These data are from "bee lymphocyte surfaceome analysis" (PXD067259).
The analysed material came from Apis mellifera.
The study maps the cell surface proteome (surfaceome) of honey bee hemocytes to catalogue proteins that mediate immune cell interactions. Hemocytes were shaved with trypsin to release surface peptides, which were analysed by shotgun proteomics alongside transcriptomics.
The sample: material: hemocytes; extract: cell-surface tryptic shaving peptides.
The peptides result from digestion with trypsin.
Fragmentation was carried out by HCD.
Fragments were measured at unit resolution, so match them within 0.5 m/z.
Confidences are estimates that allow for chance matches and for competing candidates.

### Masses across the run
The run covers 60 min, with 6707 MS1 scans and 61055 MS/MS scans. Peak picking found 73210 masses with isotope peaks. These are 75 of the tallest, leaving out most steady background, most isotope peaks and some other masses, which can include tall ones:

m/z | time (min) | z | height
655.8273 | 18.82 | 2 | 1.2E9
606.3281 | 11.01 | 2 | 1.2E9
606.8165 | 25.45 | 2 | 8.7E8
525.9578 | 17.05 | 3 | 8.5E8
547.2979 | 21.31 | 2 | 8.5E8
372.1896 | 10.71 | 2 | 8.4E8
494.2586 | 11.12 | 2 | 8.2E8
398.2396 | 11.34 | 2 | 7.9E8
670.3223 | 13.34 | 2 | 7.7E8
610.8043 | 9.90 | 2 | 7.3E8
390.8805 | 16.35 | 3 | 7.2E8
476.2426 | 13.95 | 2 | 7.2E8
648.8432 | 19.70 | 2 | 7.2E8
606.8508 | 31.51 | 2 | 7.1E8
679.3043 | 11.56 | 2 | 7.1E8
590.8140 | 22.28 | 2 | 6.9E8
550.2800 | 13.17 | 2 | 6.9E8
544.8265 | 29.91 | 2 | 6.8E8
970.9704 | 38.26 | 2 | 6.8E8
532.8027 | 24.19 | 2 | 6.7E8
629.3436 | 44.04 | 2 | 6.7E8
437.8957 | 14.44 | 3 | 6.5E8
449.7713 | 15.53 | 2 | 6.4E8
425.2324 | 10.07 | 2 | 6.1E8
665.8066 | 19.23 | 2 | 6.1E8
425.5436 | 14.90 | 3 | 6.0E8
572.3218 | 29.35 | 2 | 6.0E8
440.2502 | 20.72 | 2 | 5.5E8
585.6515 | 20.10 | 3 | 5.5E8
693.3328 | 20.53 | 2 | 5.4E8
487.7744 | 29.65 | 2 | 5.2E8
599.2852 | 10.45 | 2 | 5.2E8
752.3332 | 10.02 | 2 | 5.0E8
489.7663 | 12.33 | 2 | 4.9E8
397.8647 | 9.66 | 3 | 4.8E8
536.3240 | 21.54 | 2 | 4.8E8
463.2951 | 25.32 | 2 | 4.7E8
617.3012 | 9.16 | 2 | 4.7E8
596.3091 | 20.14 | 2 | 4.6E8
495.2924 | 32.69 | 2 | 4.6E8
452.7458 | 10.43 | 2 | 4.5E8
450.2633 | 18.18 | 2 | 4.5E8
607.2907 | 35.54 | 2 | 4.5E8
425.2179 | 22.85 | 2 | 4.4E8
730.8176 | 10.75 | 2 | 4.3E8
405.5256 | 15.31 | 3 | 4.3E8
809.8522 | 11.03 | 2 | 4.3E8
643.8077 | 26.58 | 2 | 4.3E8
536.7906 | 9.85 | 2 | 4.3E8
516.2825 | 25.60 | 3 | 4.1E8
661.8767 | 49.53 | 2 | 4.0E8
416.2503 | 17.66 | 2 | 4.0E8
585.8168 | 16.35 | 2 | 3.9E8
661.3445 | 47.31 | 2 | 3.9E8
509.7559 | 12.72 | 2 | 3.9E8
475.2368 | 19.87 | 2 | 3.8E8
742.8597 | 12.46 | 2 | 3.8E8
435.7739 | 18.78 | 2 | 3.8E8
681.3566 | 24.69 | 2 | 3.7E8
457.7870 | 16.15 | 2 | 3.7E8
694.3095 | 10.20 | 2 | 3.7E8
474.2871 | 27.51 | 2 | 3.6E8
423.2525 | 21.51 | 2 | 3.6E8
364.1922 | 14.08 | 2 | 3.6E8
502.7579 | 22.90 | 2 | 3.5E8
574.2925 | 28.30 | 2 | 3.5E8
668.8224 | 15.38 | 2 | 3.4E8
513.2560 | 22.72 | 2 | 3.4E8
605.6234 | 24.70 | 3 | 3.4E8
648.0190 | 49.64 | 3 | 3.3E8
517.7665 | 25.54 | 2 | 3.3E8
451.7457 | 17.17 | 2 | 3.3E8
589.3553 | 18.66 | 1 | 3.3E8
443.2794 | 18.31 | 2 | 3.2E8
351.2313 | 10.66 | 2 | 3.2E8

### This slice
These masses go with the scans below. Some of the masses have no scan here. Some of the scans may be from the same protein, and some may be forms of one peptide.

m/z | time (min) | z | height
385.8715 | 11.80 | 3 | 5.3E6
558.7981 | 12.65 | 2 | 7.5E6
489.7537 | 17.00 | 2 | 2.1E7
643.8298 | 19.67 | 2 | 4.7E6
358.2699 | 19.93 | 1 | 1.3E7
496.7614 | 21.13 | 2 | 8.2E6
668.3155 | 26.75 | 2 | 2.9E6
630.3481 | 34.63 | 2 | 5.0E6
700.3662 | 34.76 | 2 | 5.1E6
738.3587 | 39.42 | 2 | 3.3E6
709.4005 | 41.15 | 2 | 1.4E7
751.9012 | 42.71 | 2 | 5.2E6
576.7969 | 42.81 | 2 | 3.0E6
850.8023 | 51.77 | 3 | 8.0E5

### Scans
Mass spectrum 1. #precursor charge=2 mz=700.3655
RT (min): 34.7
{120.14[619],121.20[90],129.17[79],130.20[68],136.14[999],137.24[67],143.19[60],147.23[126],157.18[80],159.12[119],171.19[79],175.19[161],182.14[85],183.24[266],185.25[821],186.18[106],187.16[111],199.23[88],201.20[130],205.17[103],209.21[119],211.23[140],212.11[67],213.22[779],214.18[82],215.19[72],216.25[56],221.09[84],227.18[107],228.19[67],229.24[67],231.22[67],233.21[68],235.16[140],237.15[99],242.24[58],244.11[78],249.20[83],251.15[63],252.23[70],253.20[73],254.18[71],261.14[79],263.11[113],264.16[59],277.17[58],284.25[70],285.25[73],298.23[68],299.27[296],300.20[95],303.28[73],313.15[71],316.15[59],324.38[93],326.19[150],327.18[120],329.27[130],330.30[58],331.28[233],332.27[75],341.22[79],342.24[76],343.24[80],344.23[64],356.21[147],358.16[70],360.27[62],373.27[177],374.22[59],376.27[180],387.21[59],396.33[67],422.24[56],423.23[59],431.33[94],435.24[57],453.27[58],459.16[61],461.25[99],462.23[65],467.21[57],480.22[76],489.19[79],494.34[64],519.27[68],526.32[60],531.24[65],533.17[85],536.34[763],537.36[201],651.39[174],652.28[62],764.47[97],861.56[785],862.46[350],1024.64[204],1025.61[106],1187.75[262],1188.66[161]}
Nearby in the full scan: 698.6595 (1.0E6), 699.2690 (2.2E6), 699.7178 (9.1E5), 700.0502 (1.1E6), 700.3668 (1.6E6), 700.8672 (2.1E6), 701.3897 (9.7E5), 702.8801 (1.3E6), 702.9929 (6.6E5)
Leading candidate: LVYYPLDYPTR (99%)
Source protein: Mitochondrial amidoxime reducing component 2 (LOC724919, A0A7M7MFW4)
Annotated peaks:
175.19	y1 +R
373.27	y3 +PT
536.34	y4 +Y
651.39	y5 +D
326.19	y5^2
764.47	y6 +L
861.56	y7 +P
431.33	y7^2
1024.64	y8 +Y
1187.75	y9 +Y
213.22	b2 +LV
376.27	b3 +Y
157.18	y1-18
356.21	y3-17
519.27	y4-17
185.25	a2
136.14	Imm-Y
374.22	y3 13C
537.36	y4 13C
652.28	y5 13C
862.46	y7 13C
1025.61	y8 13C
1188.66	y9 13C

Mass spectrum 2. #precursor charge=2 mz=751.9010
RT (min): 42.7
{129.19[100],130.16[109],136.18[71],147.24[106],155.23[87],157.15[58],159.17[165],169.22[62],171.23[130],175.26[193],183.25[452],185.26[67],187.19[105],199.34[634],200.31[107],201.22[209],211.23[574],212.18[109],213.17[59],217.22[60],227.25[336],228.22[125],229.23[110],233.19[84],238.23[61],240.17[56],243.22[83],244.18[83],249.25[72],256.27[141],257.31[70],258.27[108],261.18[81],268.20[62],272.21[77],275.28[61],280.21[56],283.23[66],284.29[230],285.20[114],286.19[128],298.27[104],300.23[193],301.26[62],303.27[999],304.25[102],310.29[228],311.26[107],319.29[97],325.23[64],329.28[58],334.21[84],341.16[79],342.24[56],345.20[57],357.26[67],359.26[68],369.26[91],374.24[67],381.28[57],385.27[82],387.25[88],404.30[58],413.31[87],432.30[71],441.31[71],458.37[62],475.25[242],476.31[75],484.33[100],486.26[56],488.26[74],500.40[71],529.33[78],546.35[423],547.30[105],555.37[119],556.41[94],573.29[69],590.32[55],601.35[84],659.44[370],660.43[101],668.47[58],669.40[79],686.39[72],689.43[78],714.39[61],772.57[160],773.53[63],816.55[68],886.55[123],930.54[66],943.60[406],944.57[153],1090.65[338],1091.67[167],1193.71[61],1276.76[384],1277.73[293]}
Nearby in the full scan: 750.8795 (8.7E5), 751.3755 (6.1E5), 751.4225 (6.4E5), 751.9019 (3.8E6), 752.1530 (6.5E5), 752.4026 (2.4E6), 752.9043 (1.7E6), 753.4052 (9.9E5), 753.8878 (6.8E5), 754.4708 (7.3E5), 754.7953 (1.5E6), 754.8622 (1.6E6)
Leading candidate: ILGEFGNLIAGDQR (99%)
Source protein: AP-2 complex subunit alpha (411147, A0A7M7R6R9)
Annotated peaks:
175.26	y1 +R
303.27	y2 +Q
475.25	y4 +GD
546.35	y5 +A
659.44	y6 +I
772.57	y7 +L
886.55	y8 +N
943.60	y9 +G
1090.65	y10 +F
1276.76	y12 +GE
227.25	b2 +IL
284.29	b3 +G
413.31	b4 +E
157.15	y1-18
286.19	y2-17
458.37	y4-17
529.33	y5-17
714.39	b7-17
199.34	a2
256.27	a3
385.27	a4
816.55	a8
476.31	y4 13C
547.30	y5 13C
660.43	y6 13C
773.53	y7 13C
944.57	y9 13C
1091.67	y10 13C
1277.73	y12 13C

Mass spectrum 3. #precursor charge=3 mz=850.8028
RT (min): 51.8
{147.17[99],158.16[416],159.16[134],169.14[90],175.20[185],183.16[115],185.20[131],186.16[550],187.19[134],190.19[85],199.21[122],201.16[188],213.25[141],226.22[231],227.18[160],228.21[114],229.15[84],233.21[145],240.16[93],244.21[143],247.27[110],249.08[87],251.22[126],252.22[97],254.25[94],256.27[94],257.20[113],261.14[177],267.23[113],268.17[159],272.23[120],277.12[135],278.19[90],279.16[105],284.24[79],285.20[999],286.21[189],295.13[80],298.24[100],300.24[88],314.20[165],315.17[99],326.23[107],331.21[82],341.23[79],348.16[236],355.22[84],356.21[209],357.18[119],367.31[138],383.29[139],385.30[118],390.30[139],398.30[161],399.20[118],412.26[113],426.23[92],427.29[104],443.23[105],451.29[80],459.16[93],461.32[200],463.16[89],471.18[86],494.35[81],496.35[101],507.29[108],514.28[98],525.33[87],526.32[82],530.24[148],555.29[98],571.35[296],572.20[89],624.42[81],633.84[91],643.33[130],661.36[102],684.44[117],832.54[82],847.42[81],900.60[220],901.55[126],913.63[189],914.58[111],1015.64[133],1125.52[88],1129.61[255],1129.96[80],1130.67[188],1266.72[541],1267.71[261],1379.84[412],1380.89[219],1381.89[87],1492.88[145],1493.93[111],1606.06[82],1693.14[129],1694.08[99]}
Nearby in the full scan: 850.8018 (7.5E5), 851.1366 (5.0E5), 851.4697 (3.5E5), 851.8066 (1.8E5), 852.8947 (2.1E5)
Leading candidate: NAVLFEAISLIIHNDSELPLSVR (99%)
Source protein: AP-2 complex subunit alpha (411147, A0A7M7R6R9)
Annotated peaks:
175.20	y1 +R
571.35	y5
684.44	y6 +L
900.60	y8 +SE
1015.64	y9 +D
1129.61	y10 +N
1266.72	y11 +H
633.84	y11^2
1379.84	y12 +I
1492.88	y13 +I
1606.06	y14 +L
1693.14	y15 +S
186.16	b2 +NA
285.20	b3 +V
398.30	b4 +L
256.27	y2-18
169.14	b2-17
267.23	b3-18
268.17	b3-17
1129.96	b21-18^2
158.16	a2
257.20	a3 or y2-17
572.20	y5 13C
901.55	y8 13C
1267.71	y11 13C
1380.89	y12 13C
1493.93	y13 13C
1694.08	y15 13C

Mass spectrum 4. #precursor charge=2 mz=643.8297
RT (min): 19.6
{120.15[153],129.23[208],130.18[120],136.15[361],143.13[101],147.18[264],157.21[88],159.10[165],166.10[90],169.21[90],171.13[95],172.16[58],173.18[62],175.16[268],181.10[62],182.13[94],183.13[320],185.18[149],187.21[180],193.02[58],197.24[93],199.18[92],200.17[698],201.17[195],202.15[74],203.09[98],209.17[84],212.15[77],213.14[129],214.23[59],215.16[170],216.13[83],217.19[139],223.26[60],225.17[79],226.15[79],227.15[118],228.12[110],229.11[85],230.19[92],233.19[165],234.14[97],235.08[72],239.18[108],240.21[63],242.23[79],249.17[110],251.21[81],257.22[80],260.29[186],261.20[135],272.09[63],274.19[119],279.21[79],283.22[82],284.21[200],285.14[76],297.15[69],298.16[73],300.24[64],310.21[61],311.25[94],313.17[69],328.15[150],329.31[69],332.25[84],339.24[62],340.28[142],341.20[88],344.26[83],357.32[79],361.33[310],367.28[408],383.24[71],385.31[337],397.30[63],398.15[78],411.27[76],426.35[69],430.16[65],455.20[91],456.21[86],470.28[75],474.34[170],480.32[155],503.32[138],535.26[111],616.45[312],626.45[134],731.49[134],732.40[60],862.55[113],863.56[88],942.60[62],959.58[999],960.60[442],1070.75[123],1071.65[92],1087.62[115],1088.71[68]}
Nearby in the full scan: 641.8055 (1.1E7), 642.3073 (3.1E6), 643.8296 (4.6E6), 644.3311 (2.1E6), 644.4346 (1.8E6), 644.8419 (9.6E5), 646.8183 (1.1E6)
Leading candidate: AQQPMDLTQVR (99%)
Source protein: AP-2 complex subunit alpha (411147, A0A7M7R6R9)
Annotated peaks:
175.16	y1 +R
274.19	y2 +V
503.32	y4 +TQ
616.45	y5 +L
731.49	y6 +D
862.55	y7 +M
959.58	y8 +P
480.32	y8^2
1087.62	y9 +Q
200.17	b2 +AQ
328.15	b3 +Q
157.21	y1-18
257.22	y2-17
385.31	y3-17
942.60	y8-17
182.13	b2-18
183.13	b2-17
310.21	b3-18
311.25	b3-17
300.24	a3
397.30	a4
732.40	y6 13C
960.60	y8 13C
1088.71	y9 13C

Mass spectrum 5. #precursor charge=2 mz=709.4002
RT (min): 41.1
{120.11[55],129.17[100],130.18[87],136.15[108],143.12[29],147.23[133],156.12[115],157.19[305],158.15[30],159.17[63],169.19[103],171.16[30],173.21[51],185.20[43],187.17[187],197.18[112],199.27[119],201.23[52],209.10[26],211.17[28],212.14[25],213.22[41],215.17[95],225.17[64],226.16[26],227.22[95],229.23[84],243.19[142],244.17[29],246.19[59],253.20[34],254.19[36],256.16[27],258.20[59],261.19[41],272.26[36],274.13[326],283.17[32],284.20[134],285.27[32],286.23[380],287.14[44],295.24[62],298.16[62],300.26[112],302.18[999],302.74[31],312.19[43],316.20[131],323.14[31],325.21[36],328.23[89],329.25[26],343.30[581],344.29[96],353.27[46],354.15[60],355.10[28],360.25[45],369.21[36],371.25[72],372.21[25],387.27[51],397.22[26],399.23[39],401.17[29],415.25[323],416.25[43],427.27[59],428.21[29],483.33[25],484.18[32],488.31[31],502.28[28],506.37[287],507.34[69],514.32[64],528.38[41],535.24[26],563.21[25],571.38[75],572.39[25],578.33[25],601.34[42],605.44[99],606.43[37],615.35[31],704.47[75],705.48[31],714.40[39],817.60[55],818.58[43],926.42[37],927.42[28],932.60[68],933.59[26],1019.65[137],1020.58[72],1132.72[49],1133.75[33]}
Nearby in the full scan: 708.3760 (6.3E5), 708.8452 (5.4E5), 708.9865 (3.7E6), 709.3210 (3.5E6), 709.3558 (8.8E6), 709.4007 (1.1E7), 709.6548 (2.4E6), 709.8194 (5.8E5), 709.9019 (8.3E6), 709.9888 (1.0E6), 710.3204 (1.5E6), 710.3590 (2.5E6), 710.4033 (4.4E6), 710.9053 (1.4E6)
Leading candidate: VGELSDLVVYPVK (99%)
Source protein: Mitochondrial amidoxime reducing component 2 (LOC724919, A0A7M7MFW4)
Annotated peaks:
147.23	y1 +K
246.19	y2 +V
343.30	y3 +P
506.37	y4 +Y
605.44	y5 +V
704.47	y6 +V
817.60	y7 +L
932.60	y8 +D
1019.65	y9 +S
1132.72	y10 +L
157.19	b2 +VG
286.23	b3 +E
399.23	b4 +L
601.34	b6 +SD
714.40	b7 +L
229.23	y2-17
488.31	y4-18
258.20	a3
371.25	a4
129.17	a2 or y1-18
136.15	Imm-Y
507.34	y4 13C
606.43	y5 13C
705.48	y6 13C
933.59	y8 13C
1020.58	y9 13C
1133.75	y10 13C

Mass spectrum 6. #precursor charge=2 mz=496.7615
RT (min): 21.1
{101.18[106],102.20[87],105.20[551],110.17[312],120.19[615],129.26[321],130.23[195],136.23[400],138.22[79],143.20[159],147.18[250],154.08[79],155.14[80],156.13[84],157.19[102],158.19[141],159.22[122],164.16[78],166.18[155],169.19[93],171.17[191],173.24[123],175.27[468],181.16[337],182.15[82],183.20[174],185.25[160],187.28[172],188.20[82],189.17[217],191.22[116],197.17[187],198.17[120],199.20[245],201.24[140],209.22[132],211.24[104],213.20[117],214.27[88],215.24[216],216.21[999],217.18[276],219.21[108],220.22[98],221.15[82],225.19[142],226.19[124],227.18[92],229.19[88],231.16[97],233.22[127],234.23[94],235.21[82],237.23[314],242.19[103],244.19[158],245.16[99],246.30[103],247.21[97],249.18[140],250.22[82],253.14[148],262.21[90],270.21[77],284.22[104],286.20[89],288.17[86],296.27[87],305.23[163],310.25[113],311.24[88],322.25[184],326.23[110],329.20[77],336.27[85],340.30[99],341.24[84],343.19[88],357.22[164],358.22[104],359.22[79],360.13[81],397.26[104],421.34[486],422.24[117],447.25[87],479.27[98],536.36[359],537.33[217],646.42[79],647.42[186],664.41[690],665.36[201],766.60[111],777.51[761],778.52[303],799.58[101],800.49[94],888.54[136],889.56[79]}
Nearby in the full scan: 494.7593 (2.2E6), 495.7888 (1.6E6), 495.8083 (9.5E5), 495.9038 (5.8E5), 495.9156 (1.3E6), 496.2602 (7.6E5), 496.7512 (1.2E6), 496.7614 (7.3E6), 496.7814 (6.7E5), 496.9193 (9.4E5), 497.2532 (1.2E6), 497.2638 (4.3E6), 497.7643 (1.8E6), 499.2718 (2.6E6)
Leading candidate: SQIQDVFR (99%)
Source protein: AP-2 complex subunit alpha (411147, A0A7M7R6R9)
Annotated peaks:
175.27	y1 +R
322.25	y2 +F
421.34	y3 +V
536.36	y4 +D
664.41	y5 +Q
777.51	y6 +I
216.21	b2 +SQ
329.20	b3 +I
157.19	y1-18
158.19	y1-17
305.23	y2-17
646.42	y5-18
647.42	y5-17
888.54	y7-17
199.20	b2-17
120.19	Imm-F
422.24	y3 13C
665.36	y5 13C
778.52	y6 13C
889.56	y7-17 13C

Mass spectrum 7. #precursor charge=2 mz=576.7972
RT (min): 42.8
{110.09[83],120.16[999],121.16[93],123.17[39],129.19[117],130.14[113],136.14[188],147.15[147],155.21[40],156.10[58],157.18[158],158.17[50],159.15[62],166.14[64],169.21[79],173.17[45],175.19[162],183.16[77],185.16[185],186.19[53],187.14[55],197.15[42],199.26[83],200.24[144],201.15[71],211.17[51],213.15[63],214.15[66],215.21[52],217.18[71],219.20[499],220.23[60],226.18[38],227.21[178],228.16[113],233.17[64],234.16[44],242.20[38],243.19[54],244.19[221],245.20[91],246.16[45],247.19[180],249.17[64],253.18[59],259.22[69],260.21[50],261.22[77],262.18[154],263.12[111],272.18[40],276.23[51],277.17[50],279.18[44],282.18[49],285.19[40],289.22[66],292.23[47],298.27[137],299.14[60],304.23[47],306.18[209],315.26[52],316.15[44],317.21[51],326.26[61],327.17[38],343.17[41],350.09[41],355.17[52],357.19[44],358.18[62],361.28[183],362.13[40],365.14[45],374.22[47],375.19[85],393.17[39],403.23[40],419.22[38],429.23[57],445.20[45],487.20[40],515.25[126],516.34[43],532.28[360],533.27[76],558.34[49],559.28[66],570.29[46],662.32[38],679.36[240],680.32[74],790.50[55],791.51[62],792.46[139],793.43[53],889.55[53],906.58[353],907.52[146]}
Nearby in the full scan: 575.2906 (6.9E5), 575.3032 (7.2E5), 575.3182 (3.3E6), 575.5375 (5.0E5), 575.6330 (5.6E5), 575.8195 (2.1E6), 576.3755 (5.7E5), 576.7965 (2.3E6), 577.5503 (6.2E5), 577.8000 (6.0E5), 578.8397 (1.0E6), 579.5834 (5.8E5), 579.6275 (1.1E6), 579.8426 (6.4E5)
Leading candidate: FVNLFPEMR (99%)
Source protein: AP-2 complex subunit alpha (411147, A0A7M7R6R9)
Annotated peaks:
175.19	y1 +R
306.18	y2 +M
532.28	y4 +PE
679.36	y5 +F
792.46	y6 +L
906.58	y7 +N
247.19	b2 +FV
361.28	b3 +N
157.18	y1-18
289.22	y2-17
515.25	y4-17
662.32	y5-17
343.17	b3-18
219.20	a2
362.13	b3 13C
516.34	y4-17 13C
533.27	y4 13C
680.32	y5 13C
793.43	y6 13C
907.52	y7 13C

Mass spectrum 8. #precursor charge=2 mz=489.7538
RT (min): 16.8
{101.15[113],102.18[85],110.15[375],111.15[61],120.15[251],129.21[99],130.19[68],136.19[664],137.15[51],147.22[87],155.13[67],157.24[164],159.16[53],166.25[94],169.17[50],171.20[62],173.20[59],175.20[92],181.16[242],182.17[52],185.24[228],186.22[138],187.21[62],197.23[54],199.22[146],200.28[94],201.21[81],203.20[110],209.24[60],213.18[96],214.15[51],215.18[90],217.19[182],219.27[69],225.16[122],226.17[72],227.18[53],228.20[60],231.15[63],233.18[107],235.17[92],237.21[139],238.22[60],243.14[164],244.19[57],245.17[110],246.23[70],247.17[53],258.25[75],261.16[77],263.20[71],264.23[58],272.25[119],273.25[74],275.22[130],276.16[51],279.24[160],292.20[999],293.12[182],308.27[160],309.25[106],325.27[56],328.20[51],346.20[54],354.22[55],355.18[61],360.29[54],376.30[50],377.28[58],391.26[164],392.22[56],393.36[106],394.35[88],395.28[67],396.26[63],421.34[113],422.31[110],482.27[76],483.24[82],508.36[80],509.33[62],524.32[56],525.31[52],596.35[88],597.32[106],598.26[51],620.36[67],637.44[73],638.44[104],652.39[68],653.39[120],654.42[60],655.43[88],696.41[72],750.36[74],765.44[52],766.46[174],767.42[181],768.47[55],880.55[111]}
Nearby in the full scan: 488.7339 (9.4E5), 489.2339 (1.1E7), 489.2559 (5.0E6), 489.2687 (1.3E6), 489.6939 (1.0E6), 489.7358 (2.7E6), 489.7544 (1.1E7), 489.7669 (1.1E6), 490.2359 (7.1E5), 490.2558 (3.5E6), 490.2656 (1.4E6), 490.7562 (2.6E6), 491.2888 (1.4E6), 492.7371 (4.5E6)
Leading candidate: not identified

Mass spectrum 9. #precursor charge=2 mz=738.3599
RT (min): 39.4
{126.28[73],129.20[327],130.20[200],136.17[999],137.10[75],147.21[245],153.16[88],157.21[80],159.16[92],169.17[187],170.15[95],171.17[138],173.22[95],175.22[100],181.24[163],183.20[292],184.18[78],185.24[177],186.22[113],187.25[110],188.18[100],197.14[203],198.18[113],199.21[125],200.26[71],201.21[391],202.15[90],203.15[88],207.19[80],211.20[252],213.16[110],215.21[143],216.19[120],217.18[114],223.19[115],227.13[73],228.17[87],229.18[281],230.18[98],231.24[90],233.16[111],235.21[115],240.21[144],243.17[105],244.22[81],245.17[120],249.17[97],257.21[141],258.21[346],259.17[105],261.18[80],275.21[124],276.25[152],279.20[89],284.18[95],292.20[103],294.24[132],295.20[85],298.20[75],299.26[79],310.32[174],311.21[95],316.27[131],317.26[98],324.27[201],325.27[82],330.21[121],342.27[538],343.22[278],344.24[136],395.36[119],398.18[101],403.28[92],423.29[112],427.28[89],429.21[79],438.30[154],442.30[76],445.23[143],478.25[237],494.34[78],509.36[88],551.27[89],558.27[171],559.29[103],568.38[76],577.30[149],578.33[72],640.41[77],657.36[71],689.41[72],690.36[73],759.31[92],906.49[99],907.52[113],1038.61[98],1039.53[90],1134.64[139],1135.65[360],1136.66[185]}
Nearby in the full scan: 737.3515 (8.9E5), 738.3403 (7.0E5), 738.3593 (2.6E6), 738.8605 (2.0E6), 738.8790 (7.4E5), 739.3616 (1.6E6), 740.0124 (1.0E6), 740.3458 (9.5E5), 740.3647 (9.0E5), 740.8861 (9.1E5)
Leading candidate: MPLPMSELVSDEK (99%)
Source protein: Surfeit locus protein 6 homolog (LOC100577300, A0A7M7G9T4)
Annotated peaks:
147.21	y1 +K
276.25	y2 +E
478.25	y4 +SD
577.30	y5 +V
690.36	y6 +L
906.49	y8 +SE
1134.64	y10 +PM
229.18	b2 +MP
342.27	b3 +L
657.36	b6 +PMS
129.20	y1-18
258.21	y2-18
211.20	b2-18
324.27	b3-18
640.41	b6-17
201.21	a2
578.33	y5 13C

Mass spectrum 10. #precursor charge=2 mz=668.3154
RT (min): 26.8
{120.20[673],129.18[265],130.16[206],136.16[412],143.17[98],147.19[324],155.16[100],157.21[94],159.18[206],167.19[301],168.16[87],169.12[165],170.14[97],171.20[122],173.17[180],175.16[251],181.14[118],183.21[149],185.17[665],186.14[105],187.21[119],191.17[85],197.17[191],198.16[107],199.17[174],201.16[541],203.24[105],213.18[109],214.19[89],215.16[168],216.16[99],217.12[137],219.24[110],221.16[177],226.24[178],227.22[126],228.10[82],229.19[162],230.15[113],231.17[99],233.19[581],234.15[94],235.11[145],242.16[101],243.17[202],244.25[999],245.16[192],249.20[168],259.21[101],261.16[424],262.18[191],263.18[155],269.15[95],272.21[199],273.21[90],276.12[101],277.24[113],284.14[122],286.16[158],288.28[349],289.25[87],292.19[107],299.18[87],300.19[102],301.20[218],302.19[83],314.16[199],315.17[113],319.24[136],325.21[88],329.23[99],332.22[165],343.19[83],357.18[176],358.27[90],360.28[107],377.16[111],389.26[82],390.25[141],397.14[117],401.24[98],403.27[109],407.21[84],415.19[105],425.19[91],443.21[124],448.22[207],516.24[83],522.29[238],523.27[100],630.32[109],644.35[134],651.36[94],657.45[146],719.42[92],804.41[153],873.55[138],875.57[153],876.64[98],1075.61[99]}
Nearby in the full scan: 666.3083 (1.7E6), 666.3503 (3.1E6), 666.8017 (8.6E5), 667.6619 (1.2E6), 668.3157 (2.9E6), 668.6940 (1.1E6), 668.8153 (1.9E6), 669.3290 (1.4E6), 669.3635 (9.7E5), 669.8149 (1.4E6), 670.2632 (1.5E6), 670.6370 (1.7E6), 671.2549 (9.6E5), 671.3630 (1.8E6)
Leading candidate: EMAEAFGNEIPK (99%)
Source protein: AP-2 complex subunit alpha (411147, A0A7M7R6R9)
Annotated peaks:
147.19	y1 +K
244.25	y2 +P
357.18	y3 +I
657.45	y6 +GNE
804.41	y7 +F
875.57	y8 +A
1075.61	y10 +AE
261.16	b2 +EM
332.22	b3 +A
129.18	y1-18
226.24	y2-18
243.17	b2-18
314.16	b3-18
443.21	b4-18
233.19	a2
120.20	Imm-F
876.64	y8 13C

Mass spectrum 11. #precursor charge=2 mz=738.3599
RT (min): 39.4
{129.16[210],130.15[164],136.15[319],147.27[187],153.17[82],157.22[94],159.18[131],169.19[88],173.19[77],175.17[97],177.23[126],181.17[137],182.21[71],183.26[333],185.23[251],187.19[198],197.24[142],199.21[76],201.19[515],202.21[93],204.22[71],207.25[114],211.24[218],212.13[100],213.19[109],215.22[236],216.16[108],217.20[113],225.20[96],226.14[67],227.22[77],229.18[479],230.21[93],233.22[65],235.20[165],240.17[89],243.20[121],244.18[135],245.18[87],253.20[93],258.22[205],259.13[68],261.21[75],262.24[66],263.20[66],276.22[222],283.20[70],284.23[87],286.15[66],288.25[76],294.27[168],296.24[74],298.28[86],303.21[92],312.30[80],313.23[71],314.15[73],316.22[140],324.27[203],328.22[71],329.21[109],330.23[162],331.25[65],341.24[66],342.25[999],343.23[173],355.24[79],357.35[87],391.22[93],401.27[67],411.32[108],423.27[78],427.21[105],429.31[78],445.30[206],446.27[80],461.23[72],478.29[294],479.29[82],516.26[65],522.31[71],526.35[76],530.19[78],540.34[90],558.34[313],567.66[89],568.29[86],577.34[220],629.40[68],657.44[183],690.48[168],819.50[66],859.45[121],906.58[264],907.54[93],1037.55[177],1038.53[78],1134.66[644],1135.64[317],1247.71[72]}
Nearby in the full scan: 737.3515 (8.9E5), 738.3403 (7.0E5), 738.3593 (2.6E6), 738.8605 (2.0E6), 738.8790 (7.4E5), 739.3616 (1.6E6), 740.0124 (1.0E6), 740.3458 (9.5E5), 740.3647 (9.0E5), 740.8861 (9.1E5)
The same precursor as scan 9 and at about the same time. Shared peaks include that scan's b6, y1, y2, y4, y5, y6, y8 and y10.
Leading candidate: MPLPMSELVSDEK (99%)
Source protein: Surfeit locus protein 6 homolog (LOC100577300, A0A7M7G9T4)
Annotated peaks:
147.27	y1 +K
276.22	y2 +E
391.22	y3 +D
478.29	y4 +S
577.34	y5 +V
690.48	y6 +L
819.50	y7 +E
906.58	y8 +S
1037.55	y9 +M
1134.66	y10 +P
1247.71	y11 +L
229.18	b2 +MP
342.25	b3 +L
657.44	b6 +PMS
129.16	y1-18
258.22	y2-18
461.23	y4-17
401.27	y7-18^2
211.24	b2-18
324.27	b3-18
201.19	a2
411.32	a4
629.40	a6
479.29	y4 13C
907.54	y8 13C
1038.53	y9 13C
1135.64	y10 13C

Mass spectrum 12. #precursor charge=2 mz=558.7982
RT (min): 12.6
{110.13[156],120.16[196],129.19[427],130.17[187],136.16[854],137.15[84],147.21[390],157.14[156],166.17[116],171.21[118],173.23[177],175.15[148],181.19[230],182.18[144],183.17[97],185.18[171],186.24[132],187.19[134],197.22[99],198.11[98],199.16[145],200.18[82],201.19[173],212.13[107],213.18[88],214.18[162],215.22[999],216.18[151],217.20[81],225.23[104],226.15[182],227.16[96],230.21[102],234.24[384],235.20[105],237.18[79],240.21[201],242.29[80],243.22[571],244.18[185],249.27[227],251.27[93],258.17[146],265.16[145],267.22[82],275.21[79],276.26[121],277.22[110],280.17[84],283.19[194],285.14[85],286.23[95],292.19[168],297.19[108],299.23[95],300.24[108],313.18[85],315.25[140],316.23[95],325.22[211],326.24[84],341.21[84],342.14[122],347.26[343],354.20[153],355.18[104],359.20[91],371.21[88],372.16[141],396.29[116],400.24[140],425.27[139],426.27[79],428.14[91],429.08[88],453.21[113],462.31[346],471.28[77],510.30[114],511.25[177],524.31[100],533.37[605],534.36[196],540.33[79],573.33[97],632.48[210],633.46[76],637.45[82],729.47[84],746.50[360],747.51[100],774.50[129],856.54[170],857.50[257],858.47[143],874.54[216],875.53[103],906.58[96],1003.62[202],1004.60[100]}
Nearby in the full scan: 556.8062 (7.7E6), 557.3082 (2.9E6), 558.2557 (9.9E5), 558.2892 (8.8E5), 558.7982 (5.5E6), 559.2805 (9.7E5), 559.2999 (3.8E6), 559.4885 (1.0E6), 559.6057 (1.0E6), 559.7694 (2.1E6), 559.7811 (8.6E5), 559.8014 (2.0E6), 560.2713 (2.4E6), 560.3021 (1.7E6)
Leading candidate: IEQNVADLSK (99%)
Source protein: Surfeit locus protein 6 homolog (LOC100577300, A0A7M7G9T4)
Annotated peaks:
147.21	y1 +K
234.24	y2 +S
347.26	y3 +L
462.31	y4 +D
533.37	y5 +A
632.48	y6 +V
746.50	y7 +N
874.54	y8 +Q
1003.62	y9 +E
243.22	b2 +IE
371.21	b3 +Q
129.19	y1-18
729.47	y7-17
856.54	y8-18
857.50	y8-17
225.23	b2-18
354.20	b3-17
637.45	b6-18
215.22	a2
534.36	y5 13C
633.46	y6 13C
747.51	y7 13C
858.47	y8-17 13C
875.53	y8 13C
1004.60	y9 13C

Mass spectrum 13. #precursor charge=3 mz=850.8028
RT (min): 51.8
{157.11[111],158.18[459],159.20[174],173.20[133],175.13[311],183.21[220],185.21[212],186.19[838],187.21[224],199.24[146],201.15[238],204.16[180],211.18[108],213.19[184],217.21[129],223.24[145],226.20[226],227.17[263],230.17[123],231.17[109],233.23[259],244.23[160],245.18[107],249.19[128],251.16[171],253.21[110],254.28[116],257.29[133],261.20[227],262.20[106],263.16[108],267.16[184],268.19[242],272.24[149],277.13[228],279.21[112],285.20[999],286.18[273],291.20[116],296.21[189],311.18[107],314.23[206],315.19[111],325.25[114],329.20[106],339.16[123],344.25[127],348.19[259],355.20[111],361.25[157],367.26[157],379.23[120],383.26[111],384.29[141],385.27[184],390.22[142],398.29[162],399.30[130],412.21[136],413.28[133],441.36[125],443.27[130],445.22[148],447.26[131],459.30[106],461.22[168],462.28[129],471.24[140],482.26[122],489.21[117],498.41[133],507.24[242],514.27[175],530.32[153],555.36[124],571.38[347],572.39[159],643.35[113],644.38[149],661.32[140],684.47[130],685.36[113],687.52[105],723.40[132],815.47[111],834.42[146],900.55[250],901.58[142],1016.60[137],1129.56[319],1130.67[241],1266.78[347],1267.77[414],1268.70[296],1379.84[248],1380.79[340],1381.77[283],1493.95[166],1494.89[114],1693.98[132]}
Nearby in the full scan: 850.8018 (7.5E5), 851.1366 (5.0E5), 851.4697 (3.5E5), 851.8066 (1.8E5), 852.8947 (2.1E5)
The same precursor as scan 3 and at about the same time. Recurring here: that scan's b4, y1, y5, y6, y8, y10, y11 and y12.
Leading candidate: NAVLFEAISLIIHNDSELPLSVR (98%)
Source protein: AP-2 complex subunit alpha (411147, A0A7M7R6R9)
Annotated peaks:
175.13	y1 +R
361.25	y3 +SV
571.38	y5 +PL
684.47	y6 +L
900.55	y8 +SE
1129.56	y10 +ND
1266.78	y11 +H
1379.84	y12 +I
186.19	b2 +NA
285.20	b3 +V
398.29	b4 +L
157.11	y1-18
344.25	y3-17
267.16	b3-18
268.19	b3-17
158.18	a2
257.29	a3 or y2-17
572.39	y5 13C
901.58	y8 13C
1130.67	y10 13C

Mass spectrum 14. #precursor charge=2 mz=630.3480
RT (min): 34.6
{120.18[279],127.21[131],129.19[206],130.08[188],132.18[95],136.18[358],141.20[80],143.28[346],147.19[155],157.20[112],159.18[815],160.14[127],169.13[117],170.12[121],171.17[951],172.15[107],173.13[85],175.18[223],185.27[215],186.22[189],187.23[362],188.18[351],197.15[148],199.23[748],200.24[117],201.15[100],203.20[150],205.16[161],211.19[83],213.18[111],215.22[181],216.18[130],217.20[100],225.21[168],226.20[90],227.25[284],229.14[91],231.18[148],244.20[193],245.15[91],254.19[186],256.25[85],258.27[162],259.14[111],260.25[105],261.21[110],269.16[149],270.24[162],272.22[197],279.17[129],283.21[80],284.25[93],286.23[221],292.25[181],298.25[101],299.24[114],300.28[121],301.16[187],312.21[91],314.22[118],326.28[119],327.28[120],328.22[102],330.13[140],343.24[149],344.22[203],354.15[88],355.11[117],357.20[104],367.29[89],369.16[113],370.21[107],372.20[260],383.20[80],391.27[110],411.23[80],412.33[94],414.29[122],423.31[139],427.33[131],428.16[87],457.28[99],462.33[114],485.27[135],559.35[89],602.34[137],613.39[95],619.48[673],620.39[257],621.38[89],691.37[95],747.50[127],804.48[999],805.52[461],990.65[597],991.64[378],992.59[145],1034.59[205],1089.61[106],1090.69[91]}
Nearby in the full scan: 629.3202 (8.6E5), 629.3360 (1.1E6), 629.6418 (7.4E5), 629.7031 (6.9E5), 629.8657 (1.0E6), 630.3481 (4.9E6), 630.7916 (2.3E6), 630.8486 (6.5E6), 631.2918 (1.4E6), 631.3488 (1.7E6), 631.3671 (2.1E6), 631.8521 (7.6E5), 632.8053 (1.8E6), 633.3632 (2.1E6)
Leading candidate: VAVWGQPVFTR (99%)
Source protein: Mitochondrial amidoxime reducing component 2 (LOC724919, A0A7M7MFW4)
Annotated peaks:
175.18	y1 +R
423.31	y3 +FT
619.48	y5 +PV
747.50	y6 +Q
804.48	y7 +G
990.65	y8 +W
1089.61	y9 +V
171.17	b2 +VA
270.24	b3 +V
157.20	y1-18
602.34	y5-17
143.28	a2
120.18	Imm-F
159.18	Imm-W
620.39	y5 13C
805.52	y7 13C
991.64	y8 13C
1090.69	y9 13C

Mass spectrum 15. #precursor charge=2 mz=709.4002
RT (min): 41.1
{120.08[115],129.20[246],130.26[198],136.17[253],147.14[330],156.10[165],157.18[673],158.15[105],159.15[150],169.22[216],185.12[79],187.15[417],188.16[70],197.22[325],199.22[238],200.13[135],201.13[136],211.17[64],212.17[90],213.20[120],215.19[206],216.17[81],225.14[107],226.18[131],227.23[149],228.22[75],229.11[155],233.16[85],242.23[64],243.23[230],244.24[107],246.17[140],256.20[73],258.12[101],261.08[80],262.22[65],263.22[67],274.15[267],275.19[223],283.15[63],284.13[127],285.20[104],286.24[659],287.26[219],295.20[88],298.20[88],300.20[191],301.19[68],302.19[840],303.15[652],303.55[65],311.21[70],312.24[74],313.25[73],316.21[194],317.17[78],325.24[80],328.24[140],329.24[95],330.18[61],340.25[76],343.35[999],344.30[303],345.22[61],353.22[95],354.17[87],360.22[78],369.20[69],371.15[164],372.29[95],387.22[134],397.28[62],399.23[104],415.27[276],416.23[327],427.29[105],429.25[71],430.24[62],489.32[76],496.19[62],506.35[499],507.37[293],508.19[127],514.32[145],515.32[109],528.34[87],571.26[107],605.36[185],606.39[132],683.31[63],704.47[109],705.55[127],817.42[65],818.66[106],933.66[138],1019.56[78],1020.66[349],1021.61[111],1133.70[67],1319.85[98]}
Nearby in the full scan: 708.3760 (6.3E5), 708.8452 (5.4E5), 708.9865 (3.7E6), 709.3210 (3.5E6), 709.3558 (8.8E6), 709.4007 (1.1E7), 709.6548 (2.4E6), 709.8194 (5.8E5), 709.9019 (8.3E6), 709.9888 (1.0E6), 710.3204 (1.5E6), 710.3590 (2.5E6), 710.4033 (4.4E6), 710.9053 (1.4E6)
The same precursor as scan 5 and at about the same time. Shared peaks include scan 5's b4, y1, y2, y3, y4, y5, y6 and y9.
Leading candidate: VGELSDLVVYPVK (99%)
Source protein: Mitochondrial amidoxime reducing component 2 (LOC724919, A0A7M7MFW4)
Annotated peaks:
147.14	y1 +K
246.17	y2 +V
343.35	y3 +P
506.35	y4 +Y
605.36	y5 +V
704.47	y6 +V
1019.56	y9 +SDL
157.18	b2 +VG
286.24	b3 +E
399.23	b4 +L
325.24	y3-18
489.32	y4-17
258.12	a3
129.20	a2 or y1-18
136.17	Imm-Y

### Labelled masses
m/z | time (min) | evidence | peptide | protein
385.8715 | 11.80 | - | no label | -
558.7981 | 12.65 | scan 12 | IEQNVADLSK | Surfeit locus protein 6 homolog (A0A7M7G9T4)
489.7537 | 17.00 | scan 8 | no label | -
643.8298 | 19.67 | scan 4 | AQQPMDLTQVR | AP-2 complex subunit alpha (A0A7M7R6R9)
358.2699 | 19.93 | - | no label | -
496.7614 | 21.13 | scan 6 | SQIQDVFR | AP-2 complex subunit alpha (A0A7M7R6R9)
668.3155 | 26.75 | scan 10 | EMAEAFGNEIPK | AP-2 complex subunit alpha (A0A7M7R6R9)
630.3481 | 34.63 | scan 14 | VAVWGQPVFTR | Mitochondrial amidoxime reducing component 2 (A0A7M7MFW4)
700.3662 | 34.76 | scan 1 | LVYYPLDYPTR | Mitochondrial amidoxime reducing component 2 (A0A7M7MFW4)
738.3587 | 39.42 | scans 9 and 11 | MPLPMSELVSDEK | Surfeit locus protein 6 homolog (A0A7M7G9T4)
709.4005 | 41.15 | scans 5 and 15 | VGELSDLVVYPVK | Mitochondrial amidoxime reducing component 2 (A0A7M7MFW4)
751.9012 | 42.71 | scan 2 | ILGEFGNLIAGDQR | AP-2 complex subunit alpha (A0A7M7R6R9)
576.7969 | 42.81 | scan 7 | FVNLFPEMR | AP-2 complex subunit alpha (A0A7M7R6R9)
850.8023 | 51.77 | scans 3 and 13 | NAVLFEAISLIIHNDSELPLSVR | AP-2 complex subunit alpha (A0A7M7R6R9)

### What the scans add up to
- Scans 1, 5, 14 and 15: 3 peptides of Mitochondrial amidoxime reducing component 2 (LOC724919, A0A7M7MFW4). These scans cover residues 45-57, 138-148 and 171-181 of its 343 residues.
- Scans 2, 3, 4, 6, 7, 10 and 13: 6 peptides of AP-2 complex subunit alpha (411147, A0A7M7R6R9). These scans cover residues 141-152, 307-329, 503-516, 548-564 and 855-865 of its 937 residues.
- Scans 9, 11 and 12: 2 peptides of Surfeit locus protein 6 homolog (LOC100577300, A0A7M7G9T4). These scans cover residues 32-44 and 123-132 of its 296 residues.